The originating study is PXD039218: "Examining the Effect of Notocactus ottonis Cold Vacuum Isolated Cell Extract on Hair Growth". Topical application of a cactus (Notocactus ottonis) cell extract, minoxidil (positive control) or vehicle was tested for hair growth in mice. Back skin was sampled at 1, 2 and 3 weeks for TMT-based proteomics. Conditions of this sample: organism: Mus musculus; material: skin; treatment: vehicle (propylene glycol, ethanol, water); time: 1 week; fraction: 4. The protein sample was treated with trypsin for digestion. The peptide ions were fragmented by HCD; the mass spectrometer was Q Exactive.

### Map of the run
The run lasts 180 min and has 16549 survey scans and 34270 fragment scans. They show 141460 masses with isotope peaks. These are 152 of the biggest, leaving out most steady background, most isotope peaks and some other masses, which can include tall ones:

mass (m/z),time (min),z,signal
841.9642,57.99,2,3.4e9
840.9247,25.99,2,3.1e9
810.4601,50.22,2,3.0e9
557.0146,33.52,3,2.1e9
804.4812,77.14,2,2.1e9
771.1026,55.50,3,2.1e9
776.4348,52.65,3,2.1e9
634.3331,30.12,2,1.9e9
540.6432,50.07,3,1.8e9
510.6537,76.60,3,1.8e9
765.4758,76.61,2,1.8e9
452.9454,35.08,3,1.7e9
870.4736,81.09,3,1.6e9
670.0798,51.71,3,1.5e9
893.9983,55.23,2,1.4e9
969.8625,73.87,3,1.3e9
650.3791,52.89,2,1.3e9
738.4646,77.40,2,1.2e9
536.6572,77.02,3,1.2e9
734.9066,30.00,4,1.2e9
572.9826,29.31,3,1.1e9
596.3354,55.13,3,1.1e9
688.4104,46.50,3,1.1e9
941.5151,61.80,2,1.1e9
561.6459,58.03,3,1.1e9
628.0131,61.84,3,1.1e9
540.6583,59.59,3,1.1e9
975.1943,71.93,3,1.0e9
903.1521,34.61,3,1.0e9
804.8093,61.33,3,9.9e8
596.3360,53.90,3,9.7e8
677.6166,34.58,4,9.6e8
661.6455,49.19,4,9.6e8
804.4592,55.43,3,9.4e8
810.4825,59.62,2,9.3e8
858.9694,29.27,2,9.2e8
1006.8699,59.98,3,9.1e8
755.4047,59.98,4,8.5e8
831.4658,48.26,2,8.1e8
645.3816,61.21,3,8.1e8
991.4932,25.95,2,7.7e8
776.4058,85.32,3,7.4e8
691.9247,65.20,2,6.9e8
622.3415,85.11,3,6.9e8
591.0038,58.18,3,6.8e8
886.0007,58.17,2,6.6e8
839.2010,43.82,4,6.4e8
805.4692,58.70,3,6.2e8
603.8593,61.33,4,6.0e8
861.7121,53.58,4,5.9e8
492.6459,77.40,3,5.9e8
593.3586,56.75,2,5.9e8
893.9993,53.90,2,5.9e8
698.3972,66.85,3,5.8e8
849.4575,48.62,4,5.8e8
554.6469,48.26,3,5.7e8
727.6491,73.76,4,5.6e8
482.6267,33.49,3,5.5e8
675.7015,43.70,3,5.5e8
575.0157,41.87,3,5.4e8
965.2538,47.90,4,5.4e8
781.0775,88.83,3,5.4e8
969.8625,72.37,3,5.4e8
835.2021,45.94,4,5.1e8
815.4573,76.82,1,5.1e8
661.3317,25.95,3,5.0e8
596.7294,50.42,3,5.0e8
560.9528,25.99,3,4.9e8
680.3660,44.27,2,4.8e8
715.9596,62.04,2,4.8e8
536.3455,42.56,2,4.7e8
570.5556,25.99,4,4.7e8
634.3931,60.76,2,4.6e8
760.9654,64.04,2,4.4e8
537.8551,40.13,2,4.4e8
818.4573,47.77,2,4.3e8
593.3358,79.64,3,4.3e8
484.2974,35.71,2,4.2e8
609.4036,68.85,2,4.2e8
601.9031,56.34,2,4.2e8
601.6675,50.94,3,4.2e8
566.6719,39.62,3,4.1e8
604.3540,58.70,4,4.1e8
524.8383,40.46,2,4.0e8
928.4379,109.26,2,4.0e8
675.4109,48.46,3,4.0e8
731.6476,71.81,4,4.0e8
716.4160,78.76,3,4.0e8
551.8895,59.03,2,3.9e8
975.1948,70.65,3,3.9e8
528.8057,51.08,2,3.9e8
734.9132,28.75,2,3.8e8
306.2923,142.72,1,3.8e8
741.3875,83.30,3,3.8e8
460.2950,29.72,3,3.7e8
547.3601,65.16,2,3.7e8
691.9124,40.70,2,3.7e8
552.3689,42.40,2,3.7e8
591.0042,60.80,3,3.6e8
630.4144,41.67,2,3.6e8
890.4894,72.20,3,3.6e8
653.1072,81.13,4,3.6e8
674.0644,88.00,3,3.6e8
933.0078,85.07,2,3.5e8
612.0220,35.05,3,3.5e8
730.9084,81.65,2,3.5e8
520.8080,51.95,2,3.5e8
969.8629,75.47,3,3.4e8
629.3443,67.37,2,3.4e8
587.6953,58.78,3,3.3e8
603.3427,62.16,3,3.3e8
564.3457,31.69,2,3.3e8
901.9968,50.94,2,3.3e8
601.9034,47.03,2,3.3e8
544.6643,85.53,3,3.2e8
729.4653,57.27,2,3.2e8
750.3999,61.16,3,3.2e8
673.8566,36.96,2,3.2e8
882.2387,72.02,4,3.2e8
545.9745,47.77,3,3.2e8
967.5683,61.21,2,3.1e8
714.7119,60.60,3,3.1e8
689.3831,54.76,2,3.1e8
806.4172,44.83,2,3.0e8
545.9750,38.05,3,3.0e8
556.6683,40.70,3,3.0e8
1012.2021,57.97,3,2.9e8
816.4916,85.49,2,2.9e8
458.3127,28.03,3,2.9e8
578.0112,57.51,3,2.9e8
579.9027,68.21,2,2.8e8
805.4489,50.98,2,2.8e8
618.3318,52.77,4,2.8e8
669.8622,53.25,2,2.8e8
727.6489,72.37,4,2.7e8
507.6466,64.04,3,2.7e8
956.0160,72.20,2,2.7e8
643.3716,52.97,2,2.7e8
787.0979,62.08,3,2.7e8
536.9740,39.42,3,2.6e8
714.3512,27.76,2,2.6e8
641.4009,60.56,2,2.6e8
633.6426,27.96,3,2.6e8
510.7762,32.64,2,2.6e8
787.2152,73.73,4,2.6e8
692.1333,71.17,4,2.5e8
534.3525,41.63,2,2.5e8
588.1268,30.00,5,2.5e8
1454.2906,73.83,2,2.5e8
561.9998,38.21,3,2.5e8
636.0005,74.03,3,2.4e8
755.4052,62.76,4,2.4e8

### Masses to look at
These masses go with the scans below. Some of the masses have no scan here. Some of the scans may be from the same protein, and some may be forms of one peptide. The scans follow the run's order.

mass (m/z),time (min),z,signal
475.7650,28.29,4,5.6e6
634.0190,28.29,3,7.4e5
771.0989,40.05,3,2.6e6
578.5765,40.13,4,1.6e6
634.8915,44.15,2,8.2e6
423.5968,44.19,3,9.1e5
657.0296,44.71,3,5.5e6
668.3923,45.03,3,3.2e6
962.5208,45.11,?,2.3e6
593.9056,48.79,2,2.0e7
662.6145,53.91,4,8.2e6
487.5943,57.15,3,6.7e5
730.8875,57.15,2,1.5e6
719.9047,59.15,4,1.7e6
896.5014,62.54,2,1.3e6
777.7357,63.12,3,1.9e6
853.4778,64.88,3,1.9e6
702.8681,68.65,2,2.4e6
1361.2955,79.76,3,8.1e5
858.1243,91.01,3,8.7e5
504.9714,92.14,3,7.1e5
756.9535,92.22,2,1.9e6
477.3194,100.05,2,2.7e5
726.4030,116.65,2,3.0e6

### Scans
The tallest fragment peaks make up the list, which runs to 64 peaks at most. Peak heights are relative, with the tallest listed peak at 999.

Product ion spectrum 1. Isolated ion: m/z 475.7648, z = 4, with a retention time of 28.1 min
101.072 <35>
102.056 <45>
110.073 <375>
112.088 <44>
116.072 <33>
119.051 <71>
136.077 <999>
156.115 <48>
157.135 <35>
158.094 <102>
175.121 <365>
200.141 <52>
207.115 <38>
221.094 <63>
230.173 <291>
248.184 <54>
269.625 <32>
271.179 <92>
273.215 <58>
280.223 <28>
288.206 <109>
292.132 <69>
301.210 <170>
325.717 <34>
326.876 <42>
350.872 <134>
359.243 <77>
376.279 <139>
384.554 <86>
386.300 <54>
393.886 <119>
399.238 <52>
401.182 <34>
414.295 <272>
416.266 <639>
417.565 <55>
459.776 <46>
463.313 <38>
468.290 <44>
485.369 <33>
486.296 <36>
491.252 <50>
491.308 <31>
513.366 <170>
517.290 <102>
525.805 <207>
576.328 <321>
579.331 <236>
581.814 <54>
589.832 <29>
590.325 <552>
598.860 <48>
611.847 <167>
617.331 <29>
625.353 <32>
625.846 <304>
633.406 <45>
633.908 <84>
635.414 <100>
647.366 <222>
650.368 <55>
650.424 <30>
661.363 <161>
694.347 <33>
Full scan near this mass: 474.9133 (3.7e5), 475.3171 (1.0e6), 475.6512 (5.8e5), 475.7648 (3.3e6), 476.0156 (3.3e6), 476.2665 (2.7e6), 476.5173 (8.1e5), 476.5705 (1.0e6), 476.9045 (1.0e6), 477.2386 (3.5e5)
Sequence: (+229.16)-ALVHERDEAAYGALR (prob. 0.99)
Protein: Proteasome activator complex subunit 2 (Psme2, P97372, Mus musculus)
Assigned peaks:
immonium Y 136.077
y4+ 416.266
b8++ 590.325
immonium H 110.073
y1+ 175.121
b9++ 625.846
cleaved tag 230.173
b2+ 414.295
y5+ 579.331
b7++ 525.805
b3+ 513.366
b1+ 301.210
b10++ 661.363
b7+++ 350.872
b8+++ 393.886
y2+ 288.206
y1-NH3+ 158.094
b7-NH3++ 517.290
y2-NH3+ 271.179
y3+ 359.243
internal AYG 292.132
internal YG 221.094
a1+ 273.215
y6+ 650.368
b9+++ 417.565
a2+ 386.300
b8-NH3++ 581.814
y4-NH3+ 399.238
b6-NH3++ 459.776
immonium E 102.056
b6++ 468.290
immonium R-NH3 112.088
b4++ 325.717
internal ERD 401.182
y12++ 694.347
a3+ 485.369
b4+ 650.424
b9-NH3++ 617.331

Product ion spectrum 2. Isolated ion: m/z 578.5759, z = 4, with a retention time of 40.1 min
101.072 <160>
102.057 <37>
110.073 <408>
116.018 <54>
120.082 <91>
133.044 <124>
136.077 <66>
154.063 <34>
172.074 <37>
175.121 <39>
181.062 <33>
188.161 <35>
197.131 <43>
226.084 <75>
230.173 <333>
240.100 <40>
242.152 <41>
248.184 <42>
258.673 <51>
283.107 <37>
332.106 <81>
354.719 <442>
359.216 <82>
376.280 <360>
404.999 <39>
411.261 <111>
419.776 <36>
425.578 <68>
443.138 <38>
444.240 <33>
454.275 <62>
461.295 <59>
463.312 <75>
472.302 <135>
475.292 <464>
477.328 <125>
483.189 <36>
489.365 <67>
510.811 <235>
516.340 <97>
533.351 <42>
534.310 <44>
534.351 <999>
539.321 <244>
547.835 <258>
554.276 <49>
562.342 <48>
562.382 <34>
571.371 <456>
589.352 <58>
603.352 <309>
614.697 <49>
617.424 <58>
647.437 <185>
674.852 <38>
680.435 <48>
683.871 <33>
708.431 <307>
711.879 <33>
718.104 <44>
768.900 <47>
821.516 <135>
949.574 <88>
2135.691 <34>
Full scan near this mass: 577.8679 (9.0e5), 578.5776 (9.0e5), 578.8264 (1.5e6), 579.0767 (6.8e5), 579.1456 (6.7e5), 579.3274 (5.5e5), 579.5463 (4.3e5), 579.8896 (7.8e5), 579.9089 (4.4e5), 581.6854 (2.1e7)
Sequence: (+229.16)-EIVHIQAGQC(+57.02)GNQIGTK(+229.16) (prob. 0.99)
Protein: Tubulin beta-6 chain (Tubb6, Q922F4, Mus musculus)
Assigned peaks:
y3+ 534.351
b6++ 475.292
b3+ 571.371
b4++ 354.719
immonium H 110.073
y1+ 376.280
cleaved tag 230.173
b9++ 603.352
b4+ 708.431
b8++ 539.321
b7++ 510.811
y4+ 647.437
immonium Q 101.072
b5+ 821.516
b2+ 472.302
y2+ 477.328
immonium C(cam) 133.044
b5++ 411.261
y3-H2O+ 516.340
b6+ 949.574
b1+ 359.216
internal C(+57.02)GN 332.106
y3-H2O++ 258.673
a4+ 680.435
b12++ 768.900
internal IQ 242.152
b10-NH3++ 674.852
immonium E 102.057
internal GN 172.074
b11++ 711.879

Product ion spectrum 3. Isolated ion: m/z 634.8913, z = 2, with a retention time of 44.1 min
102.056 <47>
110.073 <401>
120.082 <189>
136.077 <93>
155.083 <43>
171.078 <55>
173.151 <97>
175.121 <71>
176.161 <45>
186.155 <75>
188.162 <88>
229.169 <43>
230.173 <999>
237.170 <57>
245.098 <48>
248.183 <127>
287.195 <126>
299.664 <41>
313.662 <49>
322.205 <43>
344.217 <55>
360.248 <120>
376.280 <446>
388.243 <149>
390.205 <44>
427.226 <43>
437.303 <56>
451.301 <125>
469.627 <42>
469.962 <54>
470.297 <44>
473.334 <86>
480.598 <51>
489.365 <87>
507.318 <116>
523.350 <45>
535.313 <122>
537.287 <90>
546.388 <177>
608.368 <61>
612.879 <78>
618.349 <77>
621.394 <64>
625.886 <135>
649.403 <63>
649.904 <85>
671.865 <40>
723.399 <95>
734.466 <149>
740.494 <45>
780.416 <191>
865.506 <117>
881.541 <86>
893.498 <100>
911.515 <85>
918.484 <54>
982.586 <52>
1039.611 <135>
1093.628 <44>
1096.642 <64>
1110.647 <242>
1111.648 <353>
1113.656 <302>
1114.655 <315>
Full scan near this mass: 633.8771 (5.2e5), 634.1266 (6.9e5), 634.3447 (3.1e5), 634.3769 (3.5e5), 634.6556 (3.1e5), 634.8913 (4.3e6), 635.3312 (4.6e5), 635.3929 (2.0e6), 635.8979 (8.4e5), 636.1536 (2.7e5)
Sequence: (+229.16)-GTFTSGLK(+229.16) (prob. 0.99)
Protein: Succinate--CoA ligase [ADP-forming] subunit beta, mitochondrial (Sucla2, Q9Z2I9, Mus musculus)
Assigned peaks:
cleaved tag 230.173
y1+ 376.280
b6+ 780.416
immonium F 120.082
y3+ 546.388
b2+ 388.243
y5+ 734.466
p-H2O++ 625.886
b1+ 287.195
b3+ 535.313
a2+ 360.248
a7+ 865.506
a3+ 507.318
b7+ 893.498
b5+ 723.399
y2+ 489.365
y6+ 881.541
b4-H2O+ 618.349
y7+ 982.586

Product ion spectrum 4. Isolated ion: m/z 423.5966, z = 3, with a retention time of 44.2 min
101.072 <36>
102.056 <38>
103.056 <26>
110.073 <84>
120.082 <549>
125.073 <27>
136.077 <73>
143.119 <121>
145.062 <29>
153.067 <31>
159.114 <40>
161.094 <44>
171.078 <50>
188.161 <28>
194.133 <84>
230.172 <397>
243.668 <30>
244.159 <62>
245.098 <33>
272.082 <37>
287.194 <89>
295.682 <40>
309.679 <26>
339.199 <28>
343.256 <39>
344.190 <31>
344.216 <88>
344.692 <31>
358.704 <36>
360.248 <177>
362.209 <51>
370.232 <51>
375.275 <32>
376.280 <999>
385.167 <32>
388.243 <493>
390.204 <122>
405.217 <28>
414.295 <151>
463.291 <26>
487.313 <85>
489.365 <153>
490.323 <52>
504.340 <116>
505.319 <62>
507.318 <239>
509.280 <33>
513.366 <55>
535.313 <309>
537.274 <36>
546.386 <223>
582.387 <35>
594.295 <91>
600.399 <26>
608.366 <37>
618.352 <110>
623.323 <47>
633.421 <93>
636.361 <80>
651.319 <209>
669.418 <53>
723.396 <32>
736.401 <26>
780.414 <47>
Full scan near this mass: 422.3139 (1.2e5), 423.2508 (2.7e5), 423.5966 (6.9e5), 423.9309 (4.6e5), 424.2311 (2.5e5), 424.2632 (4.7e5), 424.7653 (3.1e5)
The same neutral mass as scan 3, at another charge and at about the same time. The peaks in common include scan 3's b1+, b2+, b3+, b5+, b6+, y1+, y2+ and y3+.
Sequence: (+229.16)-GTFTSGLK(+229.16) (prob. 0.99)
Protein: Succinate--CoA ligase [ADP-forming] subunit beta, mitochondrial (Sucla2, Q9Z2I9, Mus musculus)
Assigned peaks:
y1+ 376.280
immonium F 120.082
b2+ 388.243
cleaved tag 230.172
b3+ 535.313
a3+ 507.318
y3+ 546.386
a2+ 360.248
y2+ 489.365
b4-H2O+ 618.352
y4+ 633.421
b1+ 287.194
b4+ 636.361
b2-H2O+ 370.232
b6+ 780.414
a4+ 608.366
b5+ 723.396
internal SG 145.062

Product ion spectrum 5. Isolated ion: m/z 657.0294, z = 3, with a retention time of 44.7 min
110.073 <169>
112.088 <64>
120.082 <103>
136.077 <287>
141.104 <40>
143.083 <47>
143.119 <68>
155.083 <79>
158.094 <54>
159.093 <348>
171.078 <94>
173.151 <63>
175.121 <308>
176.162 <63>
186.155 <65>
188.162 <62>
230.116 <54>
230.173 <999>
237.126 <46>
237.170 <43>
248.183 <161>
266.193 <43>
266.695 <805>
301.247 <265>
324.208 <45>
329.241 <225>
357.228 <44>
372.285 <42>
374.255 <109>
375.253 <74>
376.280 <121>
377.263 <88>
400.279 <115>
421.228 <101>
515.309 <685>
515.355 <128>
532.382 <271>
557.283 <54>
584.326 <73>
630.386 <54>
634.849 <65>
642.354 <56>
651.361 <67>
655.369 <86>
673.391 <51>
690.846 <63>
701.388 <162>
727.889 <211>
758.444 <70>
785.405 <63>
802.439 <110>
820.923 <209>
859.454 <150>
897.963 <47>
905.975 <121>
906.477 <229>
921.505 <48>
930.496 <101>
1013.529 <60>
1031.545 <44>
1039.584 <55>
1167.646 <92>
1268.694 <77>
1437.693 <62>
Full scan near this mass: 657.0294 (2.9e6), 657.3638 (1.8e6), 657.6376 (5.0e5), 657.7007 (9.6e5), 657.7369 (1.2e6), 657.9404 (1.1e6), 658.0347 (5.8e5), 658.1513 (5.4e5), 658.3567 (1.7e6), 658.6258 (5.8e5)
Sequence: (+229.16)-VADWTGATYQDK(+229.16)R (prob. 0.99)
Protein: Eukaryotic translation initiation factor 3 subunit D (Eif3d, O70194, Mus musculus)
Assigned peaks:
cleaved tag 230.173
y2++ 266.695
b3+ 515.309
immonium W 159.093
y1+ 175.121
immonium Y 136.077
y2+ 532.382
a1+ 301.247
b1+ 329.241
y10++ 727.889
y12++ 820.923
b4+ 701.388
b6+ 859.454
y2-NH3+ 515.355
b2+ 400.279
b5+ 802.439
b7+ 930.496
y8+ 1167.646
y9+ 1268.694
y8++ 584.326
y4-NH3+ 758.444
y9++ 634.849
immonium R-NH3 112.088
y11++ 785.405
b11+ 1437.693
b8-H2O+ 1013.529
y6+ 1039.584
y3-NH3+ 630.386
y1-NH3+ 158.094
internal TGA 230.116
a4+ 673.391
y5-NH3+ 921.505
y3++ 324.208
b8+ 1031.545
a2+ 372.285

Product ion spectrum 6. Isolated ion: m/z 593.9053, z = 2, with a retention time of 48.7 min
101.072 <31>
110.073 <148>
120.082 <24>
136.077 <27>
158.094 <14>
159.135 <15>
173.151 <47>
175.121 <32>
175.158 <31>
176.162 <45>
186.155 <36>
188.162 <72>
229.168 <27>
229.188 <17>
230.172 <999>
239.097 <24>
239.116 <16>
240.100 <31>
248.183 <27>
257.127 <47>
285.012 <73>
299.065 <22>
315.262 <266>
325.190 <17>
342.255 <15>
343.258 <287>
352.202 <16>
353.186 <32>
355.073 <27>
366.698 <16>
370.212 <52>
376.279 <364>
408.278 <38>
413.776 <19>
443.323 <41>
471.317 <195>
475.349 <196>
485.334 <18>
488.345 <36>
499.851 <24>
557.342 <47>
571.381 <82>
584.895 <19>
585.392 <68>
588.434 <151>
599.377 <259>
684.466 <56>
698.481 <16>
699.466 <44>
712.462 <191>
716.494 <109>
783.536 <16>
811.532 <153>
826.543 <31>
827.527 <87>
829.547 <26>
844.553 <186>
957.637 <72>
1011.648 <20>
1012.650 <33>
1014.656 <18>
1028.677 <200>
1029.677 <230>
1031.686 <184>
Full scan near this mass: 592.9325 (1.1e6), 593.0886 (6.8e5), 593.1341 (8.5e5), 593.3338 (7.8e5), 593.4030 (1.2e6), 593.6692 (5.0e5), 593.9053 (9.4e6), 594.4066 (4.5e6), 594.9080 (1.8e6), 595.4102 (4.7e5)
Sequence: no peptide assigned

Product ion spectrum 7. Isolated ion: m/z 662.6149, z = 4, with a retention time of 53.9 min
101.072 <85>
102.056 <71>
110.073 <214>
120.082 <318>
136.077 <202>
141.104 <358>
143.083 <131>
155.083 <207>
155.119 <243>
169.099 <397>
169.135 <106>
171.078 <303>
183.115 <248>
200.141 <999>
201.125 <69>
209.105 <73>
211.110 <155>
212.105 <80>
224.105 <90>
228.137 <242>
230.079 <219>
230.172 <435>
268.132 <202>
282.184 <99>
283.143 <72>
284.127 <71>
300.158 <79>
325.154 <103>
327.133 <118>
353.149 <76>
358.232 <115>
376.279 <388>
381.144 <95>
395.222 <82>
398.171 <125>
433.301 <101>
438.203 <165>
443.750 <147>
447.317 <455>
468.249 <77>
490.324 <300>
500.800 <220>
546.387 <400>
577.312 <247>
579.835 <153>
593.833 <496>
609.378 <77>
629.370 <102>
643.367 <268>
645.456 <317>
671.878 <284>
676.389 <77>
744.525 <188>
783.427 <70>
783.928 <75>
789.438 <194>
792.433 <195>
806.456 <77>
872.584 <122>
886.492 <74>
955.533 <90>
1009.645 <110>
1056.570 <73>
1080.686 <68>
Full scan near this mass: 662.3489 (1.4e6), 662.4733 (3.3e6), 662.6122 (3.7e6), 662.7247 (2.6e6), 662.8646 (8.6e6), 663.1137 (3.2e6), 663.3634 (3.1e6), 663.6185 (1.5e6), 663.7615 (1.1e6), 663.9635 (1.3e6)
Sequence: NIDNPAIADIYTEHAHQVVVAK(+229.16) (prob. 0.99)
Protein: WD repeat-containing protein 1 (Wdr1, O88342, Mus musculus)
Assigned peaks:
a2+ 200.141
y2+ 447.317
cleaved tag 230.172
y3+ 546.387
y1+ 376.279
y4+ 645.456
b2+ 228.137
immonium H 110.073
immonium Y 136.077
y5+ 744.525
b2-NH3+ 211.110
internal DNPA 398.171
y6+ 872.584
internal DNP 327.133
y7+ 1009.645
b3-H2O+ 325.154
internal PAI 282.184
y15++ 955.533
immonium Q 101.072
internal IAD 300.158
internal PAIAD 468.249
y9++ 609.378
internal NPA 283.143
immonium E 102.056
y8+ 1080.686

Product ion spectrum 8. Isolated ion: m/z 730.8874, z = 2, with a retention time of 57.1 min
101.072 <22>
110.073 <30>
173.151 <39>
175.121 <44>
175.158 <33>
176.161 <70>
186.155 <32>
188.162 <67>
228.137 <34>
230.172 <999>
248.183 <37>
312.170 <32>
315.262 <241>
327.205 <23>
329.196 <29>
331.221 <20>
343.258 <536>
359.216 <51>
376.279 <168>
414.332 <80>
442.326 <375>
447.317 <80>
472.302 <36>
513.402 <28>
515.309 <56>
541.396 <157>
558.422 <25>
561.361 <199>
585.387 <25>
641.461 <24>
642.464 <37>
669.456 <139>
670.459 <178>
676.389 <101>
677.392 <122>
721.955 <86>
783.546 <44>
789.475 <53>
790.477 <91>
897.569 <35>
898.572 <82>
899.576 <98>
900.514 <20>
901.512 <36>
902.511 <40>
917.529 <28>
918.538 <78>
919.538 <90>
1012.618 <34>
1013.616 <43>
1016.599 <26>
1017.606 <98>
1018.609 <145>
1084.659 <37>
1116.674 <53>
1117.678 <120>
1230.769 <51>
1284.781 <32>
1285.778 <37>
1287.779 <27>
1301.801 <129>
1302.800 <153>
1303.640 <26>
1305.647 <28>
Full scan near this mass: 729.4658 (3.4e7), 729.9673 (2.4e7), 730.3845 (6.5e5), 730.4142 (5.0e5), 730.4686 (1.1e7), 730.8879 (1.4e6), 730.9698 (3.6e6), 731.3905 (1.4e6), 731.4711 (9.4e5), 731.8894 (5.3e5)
Sequence: (+229.16)-EIIC(+57.02)SWNPGR (prob. 0.90)
Protein: Leukemia inhibitory factor receptor (Lifr, P42703, Mus musculus)
Assigned peaks:
cleaved tag 230.172
b1+ 359.216
y1+ 175.121
b2+ 472.302
y3-NH3+ 312.170
y3+ 329.196
b3+ 585.387
a1+ 331.221
Probably mixed in: (+229.16)-LVVQIDNAK(+229.16) [z=2] - y1+ 376.279, b2+ 442.326, y2+ 447.317, b3+ 541.396, y3+ 561.361, b4+ 669.456, y4+ 676.389, y5+ 789.475, b6+ 897.569, y6+ 917.529, y7+ 1016.599

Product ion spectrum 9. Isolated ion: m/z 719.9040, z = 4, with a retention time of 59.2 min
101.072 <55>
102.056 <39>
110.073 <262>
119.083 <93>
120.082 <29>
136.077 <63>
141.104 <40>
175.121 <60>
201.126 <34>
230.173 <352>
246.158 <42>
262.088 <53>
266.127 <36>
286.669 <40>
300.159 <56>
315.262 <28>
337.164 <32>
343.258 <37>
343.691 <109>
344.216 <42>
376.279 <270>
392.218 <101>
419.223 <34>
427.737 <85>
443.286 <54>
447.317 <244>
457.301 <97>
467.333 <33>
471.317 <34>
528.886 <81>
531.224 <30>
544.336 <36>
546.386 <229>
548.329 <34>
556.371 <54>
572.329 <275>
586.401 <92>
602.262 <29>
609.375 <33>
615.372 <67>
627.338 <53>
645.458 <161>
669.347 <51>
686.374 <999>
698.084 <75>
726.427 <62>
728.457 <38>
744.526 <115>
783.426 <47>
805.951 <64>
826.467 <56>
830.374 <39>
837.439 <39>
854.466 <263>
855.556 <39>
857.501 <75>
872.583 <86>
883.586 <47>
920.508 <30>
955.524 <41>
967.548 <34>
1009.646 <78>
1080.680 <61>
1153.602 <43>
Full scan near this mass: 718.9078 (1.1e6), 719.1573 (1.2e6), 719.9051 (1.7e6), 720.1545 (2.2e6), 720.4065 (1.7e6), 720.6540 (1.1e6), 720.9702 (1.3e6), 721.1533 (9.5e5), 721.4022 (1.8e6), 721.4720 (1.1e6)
Against scan 7, the neutral mass is about 229.16 Da heavier. Shared peaks include that scan's y3+, y4+, y5+, y6+, y7+, y8+, y9++ and y15++. Moved by the same mass: that scan's b2+ to 457.301.
Sequence: (+229.16)-NIDNPAIADIYTEHAHQVVVAK(+229.16) (prob. 0.99)
Protein: WD repeat-containing protein 1 (Wdr1, O88342, Mus musculus)
Assigned peaks:
b4+ 686.374
cleaved tag 230.173
b3+ 572.329
y1+ 376.279
b6+ 854.466
immonium H 110.073
y2+ 447.317
y3+ 546.386
y4+ 645.458
y5+ 744.526
b2+ 457.301
y6+ 872.583
y7+ 1009.646
y12++ 805.951
immonium Y 136.077
y8+ 1080.680
a6+ 826.467
internal IAD 300.159
immonium Q 101.072
b4-NH3+ 669.347
b5+ 783.426
b1+ 344.216
y15++ 955.524
b6-NH3+ 837.439
immonium E 102.056
y6-NH3+ 855.556
a3+ 544.336
internal HQ 266.127
b7+ 967.548
y9++ 609.375
internal AHQ 337.164
internal YTEH 531.224

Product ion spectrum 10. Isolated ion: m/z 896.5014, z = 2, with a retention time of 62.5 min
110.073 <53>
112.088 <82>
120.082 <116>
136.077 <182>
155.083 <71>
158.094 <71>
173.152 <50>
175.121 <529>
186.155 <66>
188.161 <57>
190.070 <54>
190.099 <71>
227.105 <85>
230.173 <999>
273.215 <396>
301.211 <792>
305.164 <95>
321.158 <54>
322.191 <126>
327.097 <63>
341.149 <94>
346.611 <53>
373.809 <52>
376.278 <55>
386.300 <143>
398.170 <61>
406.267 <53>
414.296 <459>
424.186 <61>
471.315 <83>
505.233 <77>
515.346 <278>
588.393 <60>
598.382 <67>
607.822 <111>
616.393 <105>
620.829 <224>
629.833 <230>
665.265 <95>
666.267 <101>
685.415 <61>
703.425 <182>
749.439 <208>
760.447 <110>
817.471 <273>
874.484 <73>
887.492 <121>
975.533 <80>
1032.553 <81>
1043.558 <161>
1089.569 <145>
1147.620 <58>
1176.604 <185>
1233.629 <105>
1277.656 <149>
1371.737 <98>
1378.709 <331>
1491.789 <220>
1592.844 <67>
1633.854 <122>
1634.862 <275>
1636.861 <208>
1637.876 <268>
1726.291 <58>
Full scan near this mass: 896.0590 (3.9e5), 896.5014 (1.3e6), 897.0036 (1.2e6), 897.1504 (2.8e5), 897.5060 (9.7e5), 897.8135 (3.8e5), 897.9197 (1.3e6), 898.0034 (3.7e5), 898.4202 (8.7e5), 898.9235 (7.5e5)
Sequence: (+229.16)-ALTTSGGPENTLVFR (prob. 0.99)
Protein: KN motif and ankyrin repeat domain-containing protein 2 (Kank2, Q8BX02, Mus musculus)
Assigned peaks:
cleaved tag 230.173
b1+ 301.211
y1+ 175.121
b2+ 414.296
a1+ 273.215
y13+ 1378.709
b3+ 515.346
b7+ 817.471
y14+ 1491.789
y6+ 749.439
y11+ 1176.604
b5+ 703.425
b9+ 1043.558
y12+ 1277.656
y10+ 1089.569
a2+ 386.300
y2+ 322.191
p-H2O++ 887.492
immonium F 120.082
b6+ 760.447
b4+ 616.393
b12+ 1371.737
y2-NH3+ 305.164
internal PEN 341.149
internal PE 227.105
immonium R-NH3 112.088
y9+ 1032.553
y8+ 975.533
y1-NH3+ 158.094
internal GP 155.083
b4-H2O+ 598.382
internal GPEN 398.170
b5-H2O+ 685.415
a4+ 588.393

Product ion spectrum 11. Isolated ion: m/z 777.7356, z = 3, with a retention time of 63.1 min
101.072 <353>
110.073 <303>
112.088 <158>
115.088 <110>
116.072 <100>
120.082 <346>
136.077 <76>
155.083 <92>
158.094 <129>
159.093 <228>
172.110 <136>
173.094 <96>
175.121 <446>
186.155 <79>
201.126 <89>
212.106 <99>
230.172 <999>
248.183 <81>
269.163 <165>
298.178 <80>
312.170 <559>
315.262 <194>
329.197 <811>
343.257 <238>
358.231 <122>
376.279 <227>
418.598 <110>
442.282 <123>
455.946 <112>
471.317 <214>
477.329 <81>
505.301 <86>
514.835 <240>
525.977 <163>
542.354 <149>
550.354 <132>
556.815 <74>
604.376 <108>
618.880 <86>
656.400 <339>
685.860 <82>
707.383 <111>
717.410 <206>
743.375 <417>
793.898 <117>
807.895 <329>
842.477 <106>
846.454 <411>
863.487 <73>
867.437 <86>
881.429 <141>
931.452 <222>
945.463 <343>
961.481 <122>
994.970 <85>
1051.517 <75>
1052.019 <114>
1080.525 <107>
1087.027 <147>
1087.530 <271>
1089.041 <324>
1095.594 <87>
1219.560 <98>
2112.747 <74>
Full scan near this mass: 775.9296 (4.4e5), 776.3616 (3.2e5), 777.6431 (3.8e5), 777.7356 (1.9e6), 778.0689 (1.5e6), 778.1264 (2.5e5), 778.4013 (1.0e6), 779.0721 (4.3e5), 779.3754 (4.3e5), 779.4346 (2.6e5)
Sequence: (+229.16)-LQANWNREEDEFQIPGR (prob. 0.99)
Protein: Spartin (Spart, Q8R1X6, Mus musculus)
Assigned peaks:
cleaved tag 230.172
y3+ 329.197
y3-NH3+ 312.170
y1+ 175.121
b10++ 743.375
y7+ 846.454
immonium Q 101.072
immonium F 120.082
b13++ 945.463
b4+ 656.400
b11++ 807.895
b1+ 343.257
immonium W 159.093
b2+ 471.317
y6+ 717.410
a1+ 315.262
immonium R-NH3 112.088
b3+ 542.354
b12++ 881.429
y1-NH3+ 158.094
y4+ 442.282
y8+ 961.481
b5+ 842.477
y10+ 1219.560
internal PG 155.083
b7-NH3+ 1095.594
y16++ 994.970
b9++ 685.860
b7++ 556.815

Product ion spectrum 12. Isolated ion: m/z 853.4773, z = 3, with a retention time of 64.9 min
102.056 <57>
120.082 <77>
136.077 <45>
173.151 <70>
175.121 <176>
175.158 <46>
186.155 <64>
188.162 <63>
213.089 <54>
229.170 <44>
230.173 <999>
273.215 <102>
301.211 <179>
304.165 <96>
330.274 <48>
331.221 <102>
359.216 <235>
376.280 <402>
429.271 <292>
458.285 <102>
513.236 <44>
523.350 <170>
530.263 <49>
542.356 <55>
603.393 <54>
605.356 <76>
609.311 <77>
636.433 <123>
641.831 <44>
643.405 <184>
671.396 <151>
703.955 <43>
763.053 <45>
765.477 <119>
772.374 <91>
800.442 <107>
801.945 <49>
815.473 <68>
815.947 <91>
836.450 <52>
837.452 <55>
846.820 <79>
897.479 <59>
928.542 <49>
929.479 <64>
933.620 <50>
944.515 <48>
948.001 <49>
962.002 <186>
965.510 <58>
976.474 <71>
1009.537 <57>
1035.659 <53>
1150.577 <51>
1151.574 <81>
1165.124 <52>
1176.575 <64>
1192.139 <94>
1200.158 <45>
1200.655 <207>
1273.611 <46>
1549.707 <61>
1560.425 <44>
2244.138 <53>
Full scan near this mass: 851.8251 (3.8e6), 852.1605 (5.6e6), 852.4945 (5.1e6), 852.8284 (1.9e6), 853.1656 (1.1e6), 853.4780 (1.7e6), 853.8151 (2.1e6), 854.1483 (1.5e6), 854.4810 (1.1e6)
Sequence: (+229.16)-AQLEEETNEK(+229.16)YEIFK(+229.16) (prob. 0.99)
Protein: Cystatin-A (Csta, P56567, Mus musculus)
Assigned peaks:
cleaved tag 230.173
y1+ 376.280
b2+ 429.271
b12++ 962.002
y6++ 643.405
b1+ 301.211
y2+ 523.350
b4+ 671.396
y3+ 636.433
y4+ 765.477
b5+ 800.442
a1+ 273.215
b10++ 815.947
immonium F 120.082
y9++ 815.473
b6+ 929.479
b11++ 897.479
immonium E 102.056
b13-H2O++ 1009.537
b3+ 542.356
y5+ 928.542
y11++ 944.515
b9+ 1273.611
immonium Y 136.077

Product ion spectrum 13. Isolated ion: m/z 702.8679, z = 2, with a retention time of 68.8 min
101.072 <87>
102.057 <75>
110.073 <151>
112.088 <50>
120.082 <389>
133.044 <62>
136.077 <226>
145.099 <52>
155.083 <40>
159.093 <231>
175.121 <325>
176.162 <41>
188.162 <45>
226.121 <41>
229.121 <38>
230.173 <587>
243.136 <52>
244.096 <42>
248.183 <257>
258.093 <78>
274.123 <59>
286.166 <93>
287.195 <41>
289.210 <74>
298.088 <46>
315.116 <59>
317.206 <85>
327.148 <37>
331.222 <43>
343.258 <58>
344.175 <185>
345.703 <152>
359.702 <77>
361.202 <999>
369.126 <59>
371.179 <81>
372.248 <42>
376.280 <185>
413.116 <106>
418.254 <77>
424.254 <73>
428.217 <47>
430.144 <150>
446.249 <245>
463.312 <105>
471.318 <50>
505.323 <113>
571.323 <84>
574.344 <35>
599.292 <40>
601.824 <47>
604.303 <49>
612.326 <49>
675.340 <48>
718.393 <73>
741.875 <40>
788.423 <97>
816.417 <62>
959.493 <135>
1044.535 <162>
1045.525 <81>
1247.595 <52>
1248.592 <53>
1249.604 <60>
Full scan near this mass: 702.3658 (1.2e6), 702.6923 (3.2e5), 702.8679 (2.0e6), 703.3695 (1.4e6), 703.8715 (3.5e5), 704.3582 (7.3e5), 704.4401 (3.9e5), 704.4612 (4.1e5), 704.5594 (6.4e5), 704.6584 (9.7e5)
Sequence: (+229.16)-SEPC(+57.02)LLDWR (prob. 0.95)
Protein: Leukemia inhibitory factor receptor (Lifr, P42703, Mus musculus)
Assigned peaks:
y2+ 361.202
cleaved tag 230.173
y1+ 175.121
b2+ 446.249
immonium W 159.093
y2-NH3+ 344.175
b7+ 1044.535
y7+ 959.493
a5+ 788.423
b1+ 317.206
internal PC(+57.02)L 371.179
a2+ 418.254
immonium E 102.057
a1+ 289.210
b5+ 816.417
immonium C(cam) 133.044
immonium R-NH3 112.088
internal PC(+57.02)LLD 599.292

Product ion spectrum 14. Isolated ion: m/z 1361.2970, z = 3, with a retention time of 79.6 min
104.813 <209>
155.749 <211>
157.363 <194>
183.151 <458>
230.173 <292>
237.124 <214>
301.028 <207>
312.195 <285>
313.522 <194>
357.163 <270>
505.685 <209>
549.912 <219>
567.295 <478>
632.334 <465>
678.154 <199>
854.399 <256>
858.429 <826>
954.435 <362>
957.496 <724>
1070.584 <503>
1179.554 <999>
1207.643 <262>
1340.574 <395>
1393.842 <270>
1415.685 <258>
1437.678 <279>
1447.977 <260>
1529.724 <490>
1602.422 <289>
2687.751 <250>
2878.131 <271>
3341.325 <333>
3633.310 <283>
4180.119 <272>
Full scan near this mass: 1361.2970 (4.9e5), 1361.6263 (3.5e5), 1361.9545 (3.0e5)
Sequence: (+229.16)-IEC(+57.02)PEVLNC(+57.02)ANPITPTGEC(+57.02)C(+57.02)PVC(+57.02)PQTGGGDTSFGR as its M+2 isotope (prob. 0.90)
Protein: Collagen alpha-2(V) chain (Col5a2, Q3U962, Mus musculus)
Assigned peaks:
y12+ 1179.554
b5+ 858.429
b6+ 957.496
b7+ 1070.584
b11+ 1529.724
y5+ 567.295
b3+ 632.334
y10+ 954.435
cleaved tag 230.173
internal PIT 312.195
internal C(+57.02)PV 357.163
b10+ 1415.685

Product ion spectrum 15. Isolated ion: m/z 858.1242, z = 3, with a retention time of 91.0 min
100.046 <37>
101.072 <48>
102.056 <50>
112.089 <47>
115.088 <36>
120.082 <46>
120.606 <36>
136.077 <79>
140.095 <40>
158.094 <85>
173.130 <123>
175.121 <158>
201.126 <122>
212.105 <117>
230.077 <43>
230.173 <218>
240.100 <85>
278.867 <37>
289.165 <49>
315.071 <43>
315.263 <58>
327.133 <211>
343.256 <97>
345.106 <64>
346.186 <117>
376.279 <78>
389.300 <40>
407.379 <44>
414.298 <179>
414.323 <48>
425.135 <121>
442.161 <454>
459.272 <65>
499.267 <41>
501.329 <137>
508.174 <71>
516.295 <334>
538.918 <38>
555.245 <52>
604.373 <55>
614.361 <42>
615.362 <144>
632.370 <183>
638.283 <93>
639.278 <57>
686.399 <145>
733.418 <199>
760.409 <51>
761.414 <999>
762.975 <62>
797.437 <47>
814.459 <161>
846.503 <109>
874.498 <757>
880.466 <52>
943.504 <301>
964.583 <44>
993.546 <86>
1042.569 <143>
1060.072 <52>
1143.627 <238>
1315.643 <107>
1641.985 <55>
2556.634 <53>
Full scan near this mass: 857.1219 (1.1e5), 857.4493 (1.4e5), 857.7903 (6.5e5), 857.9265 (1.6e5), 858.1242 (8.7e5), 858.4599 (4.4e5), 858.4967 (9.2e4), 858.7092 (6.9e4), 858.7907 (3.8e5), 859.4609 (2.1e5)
Sequence: (+229.16)-IASMEIPNDDITVEQAVGLGNR as its M+1 isotope (prob. 0.99)
Protein: Leukemia inhibitory factor receptor (Lifr, P42703, Mus musculus)
Assigned peaks:
b5+ 761.414
b6+ 874.498
internal PNDD 442.161
y5+ 516.295
y9+ 943.504
y11+ 1143.627
cleaved tag 230.173
internal PND 327.133
a5+ 733.418
b4+ 632.370
b2+ 414.298
y8+ 814.459
y1+ 175.121
y7+ 686.399
y6+ 615.362
y10+ 1042.569
b3+ 501.329
internal TV-CO 173.130
internal TV 201.126
internal PN 212.105
y3+ 346.186
a6+ 846.503
b10+ 1315.643
b1+ 343.256
y1-NH3+ 158.094
y4+ 459.272
internal NDD 345.106
a1+ 315.263
a4+ 604.373
internal PNDDI 555.245
immonium E 102.056
y2+ 289.165
immonium Q 101.072
y8-NH3+ 797.437
immonium R-NH3 112.089
internal ND 230.077
b4-H2O+ 614.361
y5-NH3+ 499.267

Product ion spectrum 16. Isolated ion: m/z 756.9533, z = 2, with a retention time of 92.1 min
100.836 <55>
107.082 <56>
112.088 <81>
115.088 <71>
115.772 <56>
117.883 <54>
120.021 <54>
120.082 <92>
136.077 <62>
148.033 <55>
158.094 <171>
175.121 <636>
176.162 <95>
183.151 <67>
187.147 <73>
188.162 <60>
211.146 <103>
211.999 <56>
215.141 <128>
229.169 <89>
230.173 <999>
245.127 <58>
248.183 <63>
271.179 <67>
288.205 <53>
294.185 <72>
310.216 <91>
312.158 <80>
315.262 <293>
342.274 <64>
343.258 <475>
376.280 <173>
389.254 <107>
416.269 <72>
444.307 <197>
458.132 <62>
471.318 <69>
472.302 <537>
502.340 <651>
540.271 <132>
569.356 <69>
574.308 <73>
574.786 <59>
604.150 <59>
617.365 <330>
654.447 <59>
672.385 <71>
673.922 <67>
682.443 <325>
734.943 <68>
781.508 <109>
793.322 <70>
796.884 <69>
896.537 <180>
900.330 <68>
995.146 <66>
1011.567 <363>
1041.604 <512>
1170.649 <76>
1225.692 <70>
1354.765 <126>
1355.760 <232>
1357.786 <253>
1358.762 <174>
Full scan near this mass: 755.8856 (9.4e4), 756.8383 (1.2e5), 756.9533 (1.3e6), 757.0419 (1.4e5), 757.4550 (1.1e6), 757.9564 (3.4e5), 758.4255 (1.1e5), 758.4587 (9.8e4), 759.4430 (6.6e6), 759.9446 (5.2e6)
Sequence: (+229.16)-LEPLVDDLTLR (prob. 0.99)
Protein: Isoform 2 of Inhibitor of nuclear factor kappa-B kinase-interacting protein (Ikbip, Q9DBZ1-2, Mus musculus)
Assigned peaks:
cleaved tag 230.173
y4+ 502.340
y1+ 175.121
b2+ 472.302
y9+ 1041.604
b1+ 343.258
b7+ 1011.567
y5+ 617.365
b4+ 682.443
a1+ 315.262
a2+ 444.307
b6+ 896.537
y1-NH3+ 158.094
internal PLVDD 540.271
internal LT 215.141
b5+ 781.508
y3+ 389.254
internal PL 211.146
internal PLV 310.216
immonium R-NH3 112.088
y10+ 1170.649
internal LT-CO 187.147
b9+ 1225.692
b3+ 569.356
y2-NH3+ 271.179
internal PL-CO 183.151
a4+ 654.447
y2+ 288.205

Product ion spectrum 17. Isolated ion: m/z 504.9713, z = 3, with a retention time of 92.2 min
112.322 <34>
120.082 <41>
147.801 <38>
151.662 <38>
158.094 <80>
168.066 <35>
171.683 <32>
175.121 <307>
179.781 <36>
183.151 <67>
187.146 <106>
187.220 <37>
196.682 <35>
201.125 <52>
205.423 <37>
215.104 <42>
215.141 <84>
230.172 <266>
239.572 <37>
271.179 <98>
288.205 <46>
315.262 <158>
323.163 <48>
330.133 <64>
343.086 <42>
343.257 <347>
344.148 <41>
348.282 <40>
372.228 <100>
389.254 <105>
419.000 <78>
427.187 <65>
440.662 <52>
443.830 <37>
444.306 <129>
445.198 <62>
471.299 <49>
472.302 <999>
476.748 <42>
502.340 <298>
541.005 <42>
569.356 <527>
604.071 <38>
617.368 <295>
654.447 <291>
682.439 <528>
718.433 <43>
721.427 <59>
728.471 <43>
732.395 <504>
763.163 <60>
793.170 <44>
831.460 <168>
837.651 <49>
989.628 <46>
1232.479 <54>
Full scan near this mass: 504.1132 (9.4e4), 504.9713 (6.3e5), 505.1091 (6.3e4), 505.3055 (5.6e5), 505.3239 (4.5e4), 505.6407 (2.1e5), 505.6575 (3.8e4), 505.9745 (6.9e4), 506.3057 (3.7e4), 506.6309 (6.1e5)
Same neutral mass as scan 16, in a different charge state and at about the same time. Recurring here: scan 16's b2+, b3+, b4+, y1+, y2+, y3+, y4+ and y5+.
Sequence: (+229.16)-LEPLVDDLTLR (prob. 0.99)
Protein: Isoform 2 of Inhibitor of nuclear factor kappa-B kinase-interacting protein (Ikbip, Q9DBZ1-2, Mus musculus)
Assigned peaks:
b2+ 472.302
b4+ 682.439
b3+ 569.356
y6+ 732.395
b1+ 343.257
y1+ 175.121
y4+ 502.340
y5+ 617.368
a4+ 654.447
cleaved tag 230.172
y7+ 831.460
a1+ 315.262
a2+ 444.306
internal LT-CO 187.146
y3+ 389.254
y3-NH3+ 372.228
y2-NH3+ 271.179
internal LT 215.141
y1-NH3+ 158.094
internal VDD 330.133
internal DDLT 445.198
y2+ 288.205
internal VD 215.104
internal DDL 344.148

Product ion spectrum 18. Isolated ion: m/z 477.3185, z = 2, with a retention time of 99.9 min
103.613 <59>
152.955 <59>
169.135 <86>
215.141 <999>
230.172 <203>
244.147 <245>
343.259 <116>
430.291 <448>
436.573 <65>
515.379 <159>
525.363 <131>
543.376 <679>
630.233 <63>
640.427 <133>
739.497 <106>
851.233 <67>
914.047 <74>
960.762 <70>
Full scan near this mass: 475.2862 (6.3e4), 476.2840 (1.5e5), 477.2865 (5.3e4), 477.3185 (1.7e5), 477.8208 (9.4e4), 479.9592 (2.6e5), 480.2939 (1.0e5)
Sequence: (+229.16)-LSLPVPV (prob. 0.50); or (+229.16)-ISLPVPV (prob. 0.50)
Protein: Potassium voltage-gated channel subfamily A member 7 (Kcna7, Q17ST2, Mus musculus) (or a close relative)
Assigned peaks (best match):
y2+ 215.141
b3+ 543.376
b2+ 430.291
cleaved tag 230.172
a3+ 515.379
b4+ 640.427
b3-H2O+ 525.363
b1+ 343.259
b5+ 739.497

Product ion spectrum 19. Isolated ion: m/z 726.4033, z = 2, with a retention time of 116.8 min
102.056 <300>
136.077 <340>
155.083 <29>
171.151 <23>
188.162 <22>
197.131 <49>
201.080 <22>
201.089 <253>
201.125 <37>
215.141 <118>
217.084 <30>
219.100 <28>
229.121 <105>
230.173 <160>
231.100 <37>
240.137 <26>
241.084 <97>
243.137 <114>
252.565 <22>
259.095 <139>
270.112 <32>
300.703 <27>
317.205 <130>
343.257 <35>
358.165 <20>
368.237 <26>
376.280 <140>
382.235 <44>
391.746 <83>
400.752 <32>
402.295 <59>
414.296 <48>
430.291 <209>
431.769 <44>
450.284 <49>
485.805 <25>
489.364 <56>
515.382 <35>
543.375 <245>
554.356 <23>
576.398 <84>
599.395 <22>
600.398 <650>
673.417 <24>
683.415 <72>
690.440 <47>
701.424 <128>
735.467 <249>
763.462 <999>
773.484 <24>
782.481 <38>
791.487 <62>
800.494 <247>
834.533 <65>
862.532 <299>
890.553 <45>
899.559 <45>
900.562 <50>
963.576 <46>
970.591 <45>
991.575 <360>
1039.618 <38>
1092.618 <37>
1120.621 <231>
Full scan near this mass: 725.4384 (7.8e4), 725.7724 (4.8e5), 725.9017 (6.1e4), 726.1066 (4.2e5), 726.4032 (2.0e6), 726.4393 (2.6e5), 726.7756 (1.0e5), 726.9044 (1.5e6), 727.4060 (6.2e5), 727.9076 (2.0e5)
Sequence: (+229.16)-SIIGYVEELEA (prob. 0.99)
Protein: a variant or close relative of Leukemia inhibitory factor receptor (Lifr, P42703, Mus musculus)
Assigned peaks:
b5+ 763.462
b4+ 600.398
b7+ 991.575
immonium Y 136.077
immonium E 102.056
b6+ 862.532
y2-H2O+ 201.089
a5+ 735.467
b3+ 543.375
b8+ 1120.621
b2+ 430.291
cleaved tag 230.173
internal EE 259.095
b1+ 317.205
internal EL-CO 215.141
internal EL 243.137
internal VE 229.121
internal EE-H2O 241.084
a6+ 834.533
a2+ 402.295
a7+ 963.576
internal VE-CO 201.125
internal EE-CO 231.100
a8+ 1092.618
a3+ 515.382
y2+ 219.100
internal VEE 358.165
Probably mixed in: (+229.16)-LAWTVVASEVVTNSLK(+229.16) [z=3] - y1+ 376.280, b2+ 414.296, y2+ 489.364, y3+ 576.398, y4+ 690.440, b4+ 701.424, y5+ 791.487, b5+ 800.494, b6+ 899.559

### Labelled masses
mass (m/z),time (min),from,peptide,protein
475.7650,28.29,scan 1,(+229.16)-ALVHERDEAAYGALR,Psme2
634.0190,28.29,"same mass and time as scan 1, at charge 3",(+229.16)-ALVHERDEAAYGALR,Psme2
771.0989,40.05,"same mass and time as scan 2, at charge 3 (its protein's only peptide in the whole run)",(+229.16)-EIVHIQAGQC(+57.02)GNQIGTK(+229.16),Tubb6 (rests on one peptide)
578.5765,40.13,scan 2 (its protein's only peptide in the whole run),(+229.16)-EIVHIQAGQC(+57.02)GNQIGTK(+229.16),Tubb6 (rests on one peptide)
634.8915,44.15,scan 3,(+229.16)-GTFTSGLK(+229.16),Sucla2
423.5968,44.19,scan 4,(+229.16)-GTFTSGLK(+229.16),Sucla2
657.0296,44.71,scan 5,(+229.16)-VADWTGATYQDK(+229.16)R,Eif3d
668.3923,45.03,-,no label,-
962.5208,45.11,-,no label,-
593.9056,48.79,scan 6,no label,-
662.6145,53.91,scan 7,NIDNPAIADIYTEHAHQVVVAK(+229.16),Wdr1
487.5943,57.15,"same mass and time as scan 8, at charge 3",(+229.16)-EIIC(+57.02)SWNPGR,Lifr
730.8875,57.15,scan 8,(+229.16)-EIIC(+57.02)SWNPGR,Lifr
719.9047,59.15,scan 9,(+229.16)-NIDNPAIADIYTEHAHQVVVAK(+229.16),Wdr1
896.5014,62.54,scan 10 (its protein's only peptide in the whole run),(+229.16)-ALTTSGGPENTLVFR,Kank2 (rests on one peptide)
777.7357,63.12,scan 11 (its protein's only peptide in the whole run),(+229.16)-LQANWNREEDEFQIPGR,Spart (rests on one peptide)
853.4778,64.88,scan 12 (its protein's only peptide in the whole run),(+229.16)-AQLEEETNEK(+229.16)YEIFK(+229.16),Csta (rests on one peptide)
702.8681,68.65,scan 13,(+229.16)-SEPC(+57.02)LLDWR,Lifr
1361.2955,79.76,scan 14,(+229.16)-IEC(+57.02)PEVLNC(+57.02)ANPITPTGEC(+57.02)C(+57.02)PVC(+57.02)PQTGGGDTSFGR as its M+2 isotope,Col5a2
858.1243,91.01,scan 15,(+229.16)-IASMEIPNDDITVEQAVGLGNR as its M+1 isotope,Lifr
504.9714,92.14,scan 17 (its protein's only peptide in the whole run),(+229.16)-LEPLVDDLTLR,Ikbip (rests on one peptide)
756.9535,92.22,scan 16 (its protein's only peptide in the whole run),(+229.16)-LEPLVDDLTLR,Ikbip (rests on one peptide)
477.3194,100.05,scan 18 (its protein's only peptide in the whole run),(+229.16)-LSLPVPV (I or L uncertain),Kcna7 (or a close relative) (rests on one peptide)
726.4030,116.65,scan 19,(+229.16)-SIIGYVEELEA,a variant or close relative of Lifr

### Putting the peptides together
- Scans 8, 13, 15 and 19: 4 peptides of Leukemia inhibitory factor receptor (Lifr, P42703, Mus musculus) or of its close relatives.